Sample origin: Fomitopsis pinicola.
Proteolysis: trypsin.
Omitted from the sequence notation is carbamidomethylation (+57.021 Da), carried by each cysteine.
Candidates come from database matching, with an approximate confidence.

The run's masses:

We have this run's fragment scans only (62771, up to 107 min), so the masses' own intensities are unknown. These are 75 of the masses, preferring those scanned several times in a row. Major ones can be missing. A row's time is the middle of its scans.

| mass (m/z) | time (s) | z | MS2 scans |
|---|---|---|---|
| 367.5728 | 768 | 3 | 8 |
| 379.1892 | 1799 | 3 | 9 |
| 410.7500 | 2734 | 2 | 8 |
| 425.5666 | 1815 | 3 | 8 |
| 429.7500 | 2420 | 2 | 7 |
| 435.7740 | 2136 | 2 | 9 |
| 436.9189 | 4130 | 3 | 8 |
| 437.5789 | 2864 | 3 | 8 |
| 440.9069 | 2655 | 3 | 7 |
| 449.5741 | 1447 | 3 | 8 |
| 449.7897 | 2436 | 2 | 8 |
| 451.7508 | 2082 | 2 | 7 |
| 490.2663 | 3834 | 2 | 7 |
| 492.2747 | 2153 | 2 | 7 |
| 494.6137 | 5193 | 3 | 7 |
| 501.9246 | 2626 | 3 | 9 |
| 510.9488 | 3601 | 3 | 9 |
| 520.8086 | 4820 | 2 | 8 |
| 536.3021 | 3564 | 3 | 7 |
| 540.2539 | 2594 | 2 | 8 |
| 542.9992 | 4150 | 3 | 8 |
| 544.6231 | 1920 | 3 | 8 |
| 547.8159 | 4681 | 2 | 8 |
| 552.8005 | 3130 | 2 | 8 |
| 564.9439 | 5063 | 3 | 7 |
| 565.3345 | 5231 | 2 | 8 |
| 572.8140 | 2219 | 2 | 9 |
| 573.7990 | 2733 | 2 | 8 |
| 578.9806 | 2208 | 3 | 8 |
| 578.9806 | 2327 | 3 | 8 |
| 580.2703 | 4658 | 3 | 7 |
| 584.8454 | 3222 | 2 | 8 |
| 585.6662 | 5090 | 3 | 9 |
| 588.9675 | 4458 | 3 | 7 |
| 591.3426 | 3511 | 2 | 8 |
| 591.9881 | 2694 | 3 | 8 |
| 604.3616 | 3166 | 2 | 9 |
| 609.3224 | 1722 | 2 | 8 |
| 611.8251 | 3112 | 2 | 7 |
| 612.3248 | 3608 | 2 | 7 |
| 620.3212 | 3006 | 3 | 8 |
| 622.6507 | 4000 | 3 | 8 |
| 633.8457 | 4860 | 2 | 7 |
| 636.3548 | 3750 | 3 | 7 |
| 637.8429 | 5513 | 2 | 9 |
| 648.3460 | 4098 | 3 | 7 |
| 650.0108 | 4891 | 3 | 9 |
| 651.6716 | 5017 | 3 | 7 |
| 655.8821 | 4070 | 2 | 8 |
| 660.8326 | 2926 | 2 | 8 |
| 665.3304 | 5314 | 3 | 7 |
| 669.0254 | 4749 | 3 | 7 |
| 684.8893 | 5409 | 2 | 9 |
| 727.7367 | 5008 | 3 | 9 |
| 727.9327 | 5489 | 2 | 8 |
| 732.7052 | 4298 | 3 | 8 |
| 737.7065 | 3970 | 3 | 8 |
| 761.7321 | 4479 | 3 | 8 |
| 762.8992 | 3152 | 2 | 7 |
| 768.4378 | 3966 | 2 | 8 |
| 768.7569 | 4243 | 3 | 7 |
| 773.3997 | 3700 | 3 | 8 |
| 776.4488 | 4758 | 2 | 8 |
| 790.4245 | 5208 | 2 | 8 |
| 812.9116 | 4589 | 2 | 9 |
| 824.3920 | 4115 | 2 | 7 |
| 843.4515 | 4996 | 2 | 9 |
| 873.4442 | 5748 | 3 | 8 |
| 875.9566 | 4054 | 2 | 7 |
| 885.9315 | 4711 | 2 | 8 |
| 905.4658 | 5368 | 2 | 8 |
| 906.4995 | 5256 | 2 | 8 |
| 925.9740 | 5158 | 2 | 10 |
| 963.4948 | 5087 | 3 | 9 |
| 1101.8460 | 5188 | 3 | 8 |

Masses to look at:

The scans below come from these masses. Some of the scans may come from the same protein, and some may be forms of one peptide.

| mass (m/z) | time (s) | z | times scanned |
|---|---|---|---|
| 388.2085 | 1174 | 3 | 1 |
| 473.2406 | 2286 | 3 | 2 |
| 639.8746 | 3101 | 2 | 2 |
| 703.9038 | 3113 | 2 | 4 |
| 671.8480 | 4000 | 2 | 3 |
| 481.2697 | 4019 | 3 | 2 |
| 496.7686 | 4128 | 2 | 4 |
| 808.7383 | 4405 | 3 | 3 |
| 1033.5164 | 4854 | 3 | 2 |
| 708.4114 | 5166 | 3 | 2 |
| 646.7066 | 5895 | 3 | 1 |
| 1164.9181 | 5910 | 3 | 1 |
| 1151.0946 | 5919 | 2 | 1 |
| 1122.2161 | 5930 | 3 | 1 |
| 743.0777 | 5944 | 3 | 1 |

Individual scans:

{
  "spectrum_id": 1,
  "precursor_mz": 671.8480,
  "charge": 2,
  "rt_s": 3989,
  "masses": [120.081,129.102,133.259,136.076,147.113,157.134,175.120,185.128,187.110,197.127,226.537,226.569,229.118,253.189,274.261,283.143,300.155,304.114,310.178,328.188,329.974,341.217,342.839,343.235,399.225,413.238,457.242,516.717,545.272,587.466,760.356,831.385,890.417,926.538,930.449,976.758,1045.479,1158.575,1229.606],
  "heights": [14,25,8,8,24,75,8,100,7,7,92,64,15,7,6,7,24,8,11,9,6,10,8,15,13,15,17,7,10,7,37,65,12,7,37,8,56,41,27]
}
Sequence: IALDVASSEFYK
Reliability: confident, 99%
Protein: phosphopyruvate hydratase (FOMPIDRAFT_1026101, S8F7G9, Fomitopsis schrenkii)
Fragment assignments: y1+ +K (147.113) | y2+ +Y (310.178) | y3+ +F (457.242) | y6+ +SSE (760.356) | y7+ +A (831.385) | y8+ +V (930.449) | y9+ +D (1045.479) | y10+ +L (1158.575) | y11+ +A (1229.606) | b2+ +IA (185.128) | b4+ +LD (413.238) | y1-H2O+ (129.102) | a2+ (157.134) | internal LD (229.118) | internal ALD (300.155) | internal SSE (304.114) | internal LDV (328.188) | internal ALDV (399.225) | Imm-F (120.081) | Imm-Y (136.076)

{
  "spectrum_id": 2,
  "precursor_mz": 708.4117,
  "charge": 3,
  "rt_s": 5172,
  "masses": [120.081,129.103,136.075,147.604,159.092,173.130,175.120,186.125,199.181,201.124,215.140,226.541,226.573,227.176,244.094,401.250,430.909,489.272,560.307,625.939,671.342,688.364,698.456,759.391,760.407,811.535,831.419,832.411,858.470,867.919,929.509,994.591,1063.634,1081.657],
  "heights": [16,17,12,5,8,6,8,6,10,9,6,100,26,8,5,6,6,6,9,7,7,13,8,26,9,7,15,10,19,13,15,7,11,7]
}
Sequence: GKLGANAILGVSIAVAQAAAAEK
Reliability: fairly confident, 90%
Protein: phosphopyruvate hydratase (FOMPIDRAFT_1026101, S8F7G9, Fomitopsis schrenkii)
Fragment assignments: y5+ (489.272) | y6+ +A (560.307) | y7+ +Q (688.364) | y8+ +A (759.391) | y9+ +V (858.470) | y10+ +A (929.509) | b2+ +GK (186.125) | b11+ (994.591) | b12+ +S (1081.657) | y1-H2O+ (129.103) | y7-NH3+ (671.342) | b12-H2O+ (1063.634)

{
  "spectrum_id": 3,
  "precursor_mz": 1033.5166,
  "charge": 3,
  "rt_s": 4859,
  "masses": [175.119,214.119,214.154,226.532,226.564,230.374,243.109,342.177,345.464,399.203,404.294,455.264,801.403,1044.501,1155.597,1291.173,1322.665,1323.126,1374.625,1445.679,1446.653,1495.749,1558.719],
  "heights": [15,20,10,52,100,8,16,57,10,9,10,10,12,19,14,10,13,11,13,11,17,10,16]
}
Sequence: VNQIGTISESIQAAQLAQSDGWGVM[Oxidation]VSHR
Reliability: fairly confident, 90%
Protein: phosphopyruvate hydratase (FOMPIDRAFT_1026101, S8F7G9, Fomitopsis schrenkii)
Fragment assignments: y1+ +R (175.119) | y3+ +SH (399.203) | y7+ (801.403) | y9+ +GW (1044.501) | y12+ +QSD (1374.625) | y13+ +A (1445.679) | y14+ +L (1558.719) | y25++ (1322.665) | b2+ +VN (214.119) | b3+ +Q (342.177) | b4+ +I (455.264) | internal NQ (243.109)

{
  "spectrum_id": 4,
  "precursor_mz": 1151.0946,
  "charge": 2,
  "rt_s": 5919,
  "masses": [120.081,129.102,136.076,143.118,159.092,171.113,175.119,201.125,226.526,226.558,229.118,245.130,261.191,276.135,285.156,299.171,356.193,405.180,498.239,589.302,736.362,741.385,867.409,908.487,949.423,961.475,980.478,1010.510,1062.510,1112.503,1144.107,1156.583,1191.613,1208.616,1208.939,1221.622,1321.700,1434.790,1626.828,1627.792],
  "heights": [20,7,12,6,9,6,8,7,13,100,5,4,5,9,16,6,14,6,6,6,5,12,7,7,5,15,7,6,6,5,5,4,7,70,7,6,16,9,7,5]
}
Sequence: LAFQEFMLLPTGASSFTEALK
Reliability: fairly confident, 90%
Protein: phosphopyruvate hydratase (FOMPIDRAFT_1026101, S8F7G9, Fomitopsis schrenkii)
Fragment assignments: y10+ (1010.510) | y12+ +PT (1208.616) | y13+ +L (1321.700) | y14+ +L (1434.790) | b5+ (589.302) | b6+ +F (736.362) | b7+ +M (867.409) | b8+ +L (980.478) | y1-H2O+ (129.102) | internal FQE (405.180) | Imm-F (120.081)

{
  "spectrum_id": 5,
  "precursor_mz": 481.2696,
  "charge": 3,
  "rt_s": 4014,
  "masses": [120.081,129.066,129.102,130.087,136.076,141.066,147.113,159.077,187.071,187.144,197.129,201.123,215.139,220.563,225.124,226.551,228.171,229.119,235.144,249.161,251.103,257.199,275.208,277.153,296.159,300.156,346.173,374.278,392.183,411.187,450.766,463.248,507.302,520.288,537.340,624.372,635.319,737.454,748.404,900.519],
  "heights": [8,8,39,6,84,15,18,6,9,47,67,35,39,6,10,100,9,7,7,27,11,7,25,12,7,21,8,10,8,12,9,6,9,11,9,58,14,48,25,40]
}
Sequence: ELADLYLSYVKK
Reliability: confident, 99%
Protein: phosphopyruvate hydratase (FOMPIDRAFT_1026101, S8F7G9, Fomitopsis schrenkii)
Fragment assignments: y1+ +K (147.113) | y2+ +K (275.208) | y3+ +V (374.278) | y4+ +Y (537.340) | y5+ +S (624.372) | y6+ +L (737.454) | y7+ +Y (900.519) | y7++ (450.766) | y8++ +L (507.302) | y1-H2O+ (129.102) | y1-NH3+ (130.087) | y2-H2O+ (257.199) | b2-H2O+ (225.124) | b3-H2O+ (296.159) | b4-H2O+ (411.187) | a2+ (215.139) | internal AD-CO (159.077) | internal AD (187.071) | internal LS (201.123) | internal VK (228.171) | internal DL (229.119) | internal LY-CO (249.161) | internal SY (251.103) | internal LY (277.153) | internal LAD (300.156) | internal DLY (392.183) | Imm-Y (136.076)

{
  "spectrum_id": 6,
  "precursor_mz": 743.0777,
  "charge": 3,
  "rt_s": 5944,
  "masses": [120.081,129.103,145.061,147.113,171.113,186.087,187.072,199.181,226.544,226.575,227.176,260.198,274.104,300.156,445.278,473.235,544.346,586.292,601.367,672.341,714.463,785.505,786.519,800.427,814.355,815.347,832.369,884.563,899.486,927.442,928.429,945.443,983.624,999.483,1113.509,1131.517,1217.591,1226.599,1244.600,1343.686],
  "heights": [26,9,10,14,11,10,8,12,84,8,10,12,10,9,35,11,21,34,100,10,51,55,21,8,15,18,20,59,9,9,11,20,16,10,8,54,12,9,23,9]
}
Sequence: SGETENTLIADLVVALGVGQIK
Reliability: confident, 99%
Protein: phosphopyruvate hydratase (FOMPIDRAFT_1026101, S8F7G9, Fomitopsis schrenkii)
Fragment assignments: y1+ +K (147.113) | y2+ +I (260.198) | y4+ +GQ (445.278) | y5+ +V (544.346) | y6+ +G (601.367) | y9+ +VAL (884.563) | y10+ +V (983.624) | b2+ +SG (145.061) | b3+ +E (274.104) | b8+ (832.369) | b9+ +I (945.443) | b11+ +AD (1131.517) | b12+ +L (1244.600) | y1-H2O+ (129.103) | b8-H2O+ (814.355) | b8-NH3+ (815.347) | b9-H2O+ (927.442) | b9-NH3+ (928.429) | b11-H2O+ (1113.509) | b12-H2O+ (1226.599) | internal VA (171.113) | internal GQ (186.087) | internal GE (187.072) | internal LI-CO (199.181) | internal LI (227.176) | internal IAD (300.156)

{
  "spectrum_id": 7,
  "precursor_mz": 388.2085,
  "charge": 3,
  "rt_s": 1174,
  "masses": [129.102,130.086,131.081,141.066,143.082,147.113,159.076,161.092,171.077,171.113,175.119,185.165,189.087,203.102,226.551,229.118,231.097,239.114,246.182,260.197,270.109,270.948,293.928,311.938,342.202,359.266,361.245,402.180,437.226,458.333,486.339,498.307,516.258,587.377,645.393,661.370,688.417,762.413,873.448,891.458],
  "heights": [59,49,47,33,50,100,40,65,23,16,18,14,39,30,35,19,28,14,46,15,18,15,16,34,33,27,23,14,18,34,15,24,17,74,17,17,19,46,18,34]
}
Sequence: LGTETYHTLK
Reliability: tentative, 50%
Runners-up: IGTETYHTLK (tentative, 50%)
Leucine and isoleucine cannot be told apart here.
Protein: phosphopyruvate hydratase (FOMPIDRAFT_1026101, S8F7G9, Fomitopsis schrenkii)
Fragment assignments (top candidate): y1+ +K (147.113) | y2+ +L (260.197) | y3+ +T (361.245) | y4+ +H (498.307) | y5+ +Y (661.370) | y6+ +T (762.413) | y7+ +E (891.458) | b2+ +LG (171.113) | y1-H2O+ (129.102) | y1-NH3+ (130.086) | y7-H2O+ (873.448) | y7-H2O++ (437.226) | y9-H2O++ (516.258) | internal TYH (402.180)

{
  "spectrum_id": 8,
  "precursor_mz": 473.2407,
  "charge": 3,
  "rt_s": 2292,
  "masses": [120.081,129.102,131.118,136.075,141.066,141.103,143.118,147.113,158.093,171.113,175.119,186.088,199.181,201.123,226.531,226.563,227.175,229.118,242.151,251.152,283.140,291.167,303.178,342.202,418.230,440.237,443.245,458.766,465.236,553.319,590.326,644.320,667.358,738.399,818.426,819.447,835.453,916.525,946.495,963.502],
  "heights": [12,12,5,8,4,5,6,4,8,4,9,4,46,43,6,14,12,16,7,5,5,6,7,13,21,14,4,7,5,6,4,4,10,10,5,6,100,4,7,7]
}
Sequence: NANSDPTKWISGK
Reliability: fairly confident, 90%
Protein: phosphopyruvate hydratase (FOMPIDRAFT_1026101, S8F7G9, Fomitopsis schrenkii)
Fragment assignments: y1+ +K (147.113) | y3+ +SG (291.167) | y5+ +WI (590.326) | y8+ +PTK (916.525) | y8++ (458.766) | b2+ +NA (186.088) | y1-H2O+ (129.102) | a2+ (158.093)
Probably co-isolated: ILDIQPANIHQR (3+, m/z 473.27): y1+ (175.119) | b2+ (227.175) | y2+ (303.178) | b3+ (342.202) | y3+ (440.237) | y4+ (553.319) | y6+ (738.399) | y7+ (835.453)

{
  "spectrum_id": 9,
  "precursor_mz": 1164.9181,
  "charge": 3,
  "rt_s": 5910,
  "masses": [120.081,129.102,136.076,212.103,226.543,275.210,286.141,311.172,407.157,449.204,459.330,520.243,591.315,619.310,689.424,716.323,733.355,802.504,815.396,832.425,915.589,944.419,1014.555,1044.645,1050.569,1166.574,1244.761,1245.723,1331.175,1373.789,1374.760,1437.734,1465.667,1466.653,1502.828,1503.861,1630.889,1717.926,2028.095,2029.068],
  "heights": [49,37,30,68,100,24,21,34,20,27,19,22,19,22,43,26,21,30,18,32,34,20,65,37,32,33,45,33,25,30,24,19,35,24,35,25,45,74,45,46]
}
Sequence: YGIDAVNVGDEGGFAPNVSGAEESLELLTEAIKK
Reliability: confident, 99%
Protein: phosphopyruvate hydratase (FOMPIDRAFT_1026101, S8F7G9, Fomitopsis schrenkii)
Fragment assignments: y2+ +KK (275.210) | y4+ +AI (459.330) | y6+ +TE (689.424) | y7+ +L (802.504) | y8+ +L (915.589) | y9+ +E (1044.645) | y11+ +SL (1244.761) | y12+ +E (1373.789) | y13+ +E (1502.828) | y15+ +GA (1630.889) | y16+ +S (1717.926) | y19+ +PNV (2028.095) | y19++ (1014.555) | y26++ (1331.175) | y28++ +NV (1437.734) | b4+ (449.204) | b5+ +A (520.243) | b6+ +V (619.310) | b7+ +N (733.355) | b8+ +V (832.425) | b15+ (1465.667) | y1-H2O+ (129.102) | b7-NH3+ (716.323) | b8-NH3+ (815.396) | a6+ (591.315) | internal PN (212.103) | internal GID (286.141) | internal PNV (311.172) | Imm-F (120.081) | Imm-Y (136.076)

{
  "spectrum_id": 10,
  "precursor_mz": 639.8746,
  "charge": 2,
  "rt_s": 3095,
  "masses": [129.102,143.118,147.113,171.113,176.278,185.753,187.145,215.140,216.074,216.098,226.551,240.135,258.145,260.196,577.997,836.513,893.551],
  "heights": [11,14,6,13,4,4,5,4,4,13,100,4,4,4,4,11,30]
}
Sequence: GLSQGPTPPALLK
Reliability: confident, 99%
Protein: phosphopyruvate hydratase (FOMPIDRAFT_1026101, S8F7G9, Fomitopsis schrenkii)
Fragment assignments: y1+ +K (147.113) | y2+ +L (260.196) | y8+ (836.513) | y9+ +G (893.551) | b2+ +GL (171.113) | b3+ +S (258.145) | y1-H2O+ (129.102) | b3-H2O+ (240.135) | a2+ (143.118)

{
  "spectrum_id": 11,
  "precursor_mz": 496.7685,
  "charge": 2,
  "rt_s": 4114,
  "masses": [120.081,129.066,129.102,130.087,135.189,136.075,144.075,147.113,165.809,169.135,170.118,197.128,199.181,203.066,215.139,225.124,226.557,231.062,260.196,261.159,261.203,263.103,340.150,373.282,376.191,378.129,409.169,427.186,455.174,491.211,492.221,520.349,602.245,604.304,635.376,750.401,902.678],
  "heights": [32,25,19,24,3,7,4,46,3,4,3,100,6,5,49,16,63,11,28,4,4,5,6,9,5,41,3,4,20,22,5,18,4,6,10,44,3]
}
Sequence: EIDDFLIK
Reliability: confident, 99%
Protein: phosphopyruvate hydratase (FOMPIDRAFT_1026101, S8F7G9, Fomitopsis schrenkii)
Fragment assignments: y1+ +K (147.113) | y2+ +I (260.196) | y3+ +L (373.282) | y4+ +F (520.349) | y5+ +D (635.376) | y6+ +D (750.401) | y1-H2O+ (129.102) | y1-NH3+ (130.087) | b2-H2O+ (225.124) | b3-H2O+ (340.150) | b4-H2O+ (455.174) | b5-H2O+ (602.245) | a2+ (215.139) | internal DD-CO (203.066) | internal DD (231.062) | internal FL (261.159) | internal DF (263.103) | internal DDF (378.129) | internal IDDF (491.211) | Imm-F (120.081)

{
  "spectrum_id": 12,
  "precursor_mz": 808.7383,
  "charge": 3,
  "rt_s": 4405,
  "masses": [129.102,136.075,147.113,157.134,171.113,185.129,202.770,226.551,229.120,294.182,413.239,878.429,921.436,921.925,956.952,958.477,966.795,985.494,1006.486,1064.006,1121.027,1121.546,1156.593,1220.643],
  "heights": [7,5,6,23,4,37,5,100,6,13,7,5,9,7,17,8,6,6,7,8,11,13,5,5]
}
Relative to scan 1, the neutral mass is about 1081.51 Da heavier. The peaks in common include scan 1's b2+, b4+ and y1+.
Sequence: IALDVASSEFYKDGKYDLDFK
Reliability: fairly confident, 90%
Protein: phosphopyruvate hydratase (FOMPIDRAFT_1026101, S8F7G9, Fomitopsis schrenkii)
Fragment assignments: y1+ +K (147.113) | y2+ +F (294.182) | y8+ (985.494) | y15++ (921.436) | y16++ +A (956.952) | y17++ +V (1006.486) | y18++ +D (1064.006) | b2+ +IA (185.129) | b4+ +LD (413.239) | y1-H2O+ (129.102) | a2+ (157.134) | internal VA (171.113) | internal LD (229.120) | Imm-Y (136.075)

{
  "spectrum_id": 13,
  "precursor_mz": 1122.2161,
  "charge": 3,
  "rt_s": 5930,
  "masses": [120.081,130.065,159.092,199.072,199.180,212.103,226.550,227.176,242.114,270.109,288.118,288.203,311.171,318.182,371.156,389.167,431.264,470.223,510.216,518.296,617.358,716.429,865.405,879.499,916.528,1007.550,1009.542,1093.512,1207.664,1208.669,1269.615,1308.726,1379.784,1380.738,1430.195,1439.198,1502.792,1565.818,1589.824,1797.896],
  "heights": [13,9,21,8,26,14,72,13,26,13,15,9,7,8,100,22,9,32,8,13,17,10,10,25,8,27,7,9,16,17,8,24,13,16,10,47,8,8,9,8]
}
Relative to scan 9, this peptide measures about 128.11 Da lighter. Shifted by that mass: that scan's y9+ to 916.528 (y8+ here), y15+ to 1502.792 (y14+ here), y16+ to 1589.824 (y15+ here).
Sequence: YGIDAVNVGDEGGFAPNVSGAEESLELLTEAIK
Reliability: tentative, 60%
Protein: phosphopyruvate hydratase (FOMPIDRAFT_1026101, S8F7G9, Fomitopsis schrenkii), if the peptide is right
Fragment assignments: y8+ (916.528) | y14+ (1502.792) | y15+ +S (1589.824) | Imm-F (120.081)
Probably co-isolated: IIFGLMNEPHDLTVSEWATSLQYVVTELR (3+, m/z 1121.24): b2+ (227.176) | y2+ (288.203) | b4+ (431.264) | y4+ (518.296) | y5+ (617.358) | y6+ (716.429) | y7+ (879.499) | y8+ (1007.550) | y10+ (1207.664)

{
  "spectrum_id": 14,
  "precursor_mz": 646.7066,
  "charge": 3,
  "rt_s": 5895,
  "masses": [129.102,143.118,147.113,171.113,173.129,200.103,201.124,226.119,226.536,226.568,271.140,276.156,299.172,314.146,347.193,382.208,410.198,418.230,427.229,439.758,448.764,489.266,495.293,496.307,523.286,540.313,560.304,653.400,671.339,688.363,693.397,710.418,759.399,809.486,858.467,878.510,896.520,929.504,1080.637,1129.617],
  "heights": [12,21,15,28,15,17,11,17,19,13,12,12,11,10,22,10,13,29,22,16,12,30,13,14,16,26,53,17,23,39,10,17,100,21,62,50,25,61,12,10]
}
Compared with scan 2, the neutral mass is about 185.12 Da lighter. Shared peaks include scan 2's y5+, y6+, y7+, y8+, y9+ and y10+. Moved by the same mass: scan 2's b11+ to 809.486 (b9+ here).
Sequence: LGANAILGVSIAVAQAAAAEK
Reliability: confident, 99%
Protein: phosphopyruvate hydratase (FOMPIDRAFT_1026101, S8F7G9, Fomitopsis schrenkii)
Fragment assignments: y1+ +K (147.113) | y2+ +E (276.156) | y3+ +A (347.193) | y4+ +A (418.230) | y5+ +A (489.266) | y6+ +A (560.304) | y7+ +Q (688.363) | y8+ +A (759.399) | y9+ +V (858.467) | y10+ +A (929.504) | y12+ +SI (1129.617) | b2+ +LG (171.113) | b5+ +ANA (427.229) | b6+ +I (540.313) | b7+ +L (653.400) | b8+ +G (710.418) | b9+ +V (809.486) | b10+ +S (896.520) | b12+ +IA (1080.637) | y1-H2O+ (129.102) | y7-NH3+ (671.339) | b6-NH3+ (523.286) | b8-NH3+ (693.397) | b10-H2O+ (878.510) | a2+ (143.118) | internal SI-CO (173.129) | internal AQ (200.103) | internal SI (201.124) | internal AQA (271.140) | internal NAI (299.172) | internal GANA (314.146)

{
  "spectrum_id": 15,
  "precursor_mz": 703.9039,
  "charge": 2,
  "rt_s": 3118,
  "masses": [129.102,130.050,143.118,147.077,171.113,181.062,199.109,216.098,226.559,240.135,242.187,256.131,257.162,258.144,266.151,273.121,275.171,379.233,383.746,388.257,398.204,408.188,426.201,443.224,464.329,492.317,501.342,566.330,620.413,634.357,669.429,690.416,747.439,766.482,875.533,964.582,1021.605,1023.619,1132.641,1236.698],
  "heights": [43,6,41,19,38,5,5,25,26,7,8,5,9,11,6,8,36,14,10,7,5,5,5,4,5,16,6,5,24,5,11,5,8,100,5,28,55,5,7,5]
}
Compared with scan 10, the neutral mass is about 128.06 Da heavier. The peaks in common include that scan's b2+ and b3+. Shifted by that mass: that scan's y1+ to 275.171 (y2+ here), y2+ to 388.257 (y3+ here), y8+ to 964.582 (y9+ here), y9+ to 1021.605 (y10+ here).
Sequence: GLSQGPTPPALLKQ
Reliability: confident, 99%
Protein: phosphopyruvate hydratase (FOMPIDRAFT_1026101, S8F7G9, Fomitopsis schrenkii)
Fragment assignments: y1+ +Q (147.077) | y2+ +K (275.171) | y3+ +L (388.257) | y4+ +L (501.342) | y6+ +PA (669.429) | y7+ +P (766.482) | y7++ (383.746) | y9+ +PT (964.582) | y10+ +G (1021.605) | y12+ +SQ (1236.698) | b2+ +GL (171.113) | b3+ +S (258.144) | b5+ +QG (443.224) | b12+ (1132.641) | y1-NH3+ (130.050) | y2-H2O+ (257.162) | y11-H2O++ (566.330) | b3-H2O+ (240.135) | b5-NH3+ (426.201) | a2+ (143.118) | internal PT (199.109) | internal SQ (216.098) | internal LK (242.187) | internal GPT (256.131) | internal PPA (266.151) | internal SQG (273.121) | internal PPAL (379.233) | internal PPALL (492.317) | internal PPALLK (620.413)

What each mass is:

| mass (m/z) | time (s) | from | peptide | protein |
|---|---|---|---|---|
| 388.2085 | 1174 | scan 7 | LGTETYHTLK (I or L uncertain) | phosphopyruvate hydratase (S8F7G9) |
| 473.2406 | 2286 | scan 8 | NANSDPTKWISGK | phosphopyruvate hydratase (S8F7G9) |
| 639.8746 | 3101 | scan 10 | GLSQGPTPPALLK | phosphopyruvate hydratase (S8F7G9) |
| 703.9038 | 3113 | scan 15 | GLSQGPTPPALLKQ | phosphopyruvate hydratase (S8F7G9) |
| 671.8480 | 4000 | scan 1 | IALDVASSEFYK | phosphopyruvate hydratase (S8F7G9) |
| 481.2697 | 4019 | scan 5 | ELADLYLSYVKK | phosphopyruvate hydratase (S8F7G9) |
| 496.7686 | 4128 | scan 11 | EIDDFLIK | phosphopyruvate hydratase (S8F7G9) |
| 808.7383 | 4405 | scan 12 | IALDVASSEFYKDGKYDLDFK | phosphopyruvate hydratase (S8F7G9) |
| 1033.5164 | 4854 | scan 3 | VNQIGTISESIQAAQLAQSDGWGVM[Oxidation]VSHR | phosphopyruvate hydratase (S8F7G9) |
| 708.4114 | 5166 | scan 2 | GKLGANAILGVSIAVAQAAAAEK | phosphopyruvate hydratase (S8F7G9) |
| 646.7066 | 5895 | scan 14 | LGANAILGVSIAVAQAAAAEK | phosphopyruvate hydratase (S8F7G9) |
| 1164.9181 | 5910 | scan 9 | YGIDAVNVGDEGGFAPNVSGAEESLELLTEAIKK | phosphopyruvate hydratase (S8F7G9) |
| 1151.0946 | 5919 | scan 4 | LAFQEFMLLPTGASSFTEALK | phosphopyruvate hydratase (S8F7G9) |
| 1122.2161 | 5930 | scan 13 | YGIDAVNVGDEGGFAPNVSGAEESLELLTEAIK (uncertain) | phosphopyruvate hydratase (S8F7G9), if the peptide is right |
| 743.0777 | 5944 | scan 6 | SGETENTLIADLVVALGVGQIK | phosphopyruvate hydratase (S8F7G9) |

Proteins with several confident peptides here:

- Scans 1, 2, 3, 4, 5, 6, 7, 8, 9, 10, 11, 12, 14 and 15: 14 peptides of phosphopyruvate hydratase (FOMPIDRAFT_1026101, S8F7G9, Fomitopsis schrenkii). These scans cover residues 89-96, 104-126, 164-194, 201-234, 243-288, 346-396 and 429-442 of its 442 residues. Scan 13 may belong here too.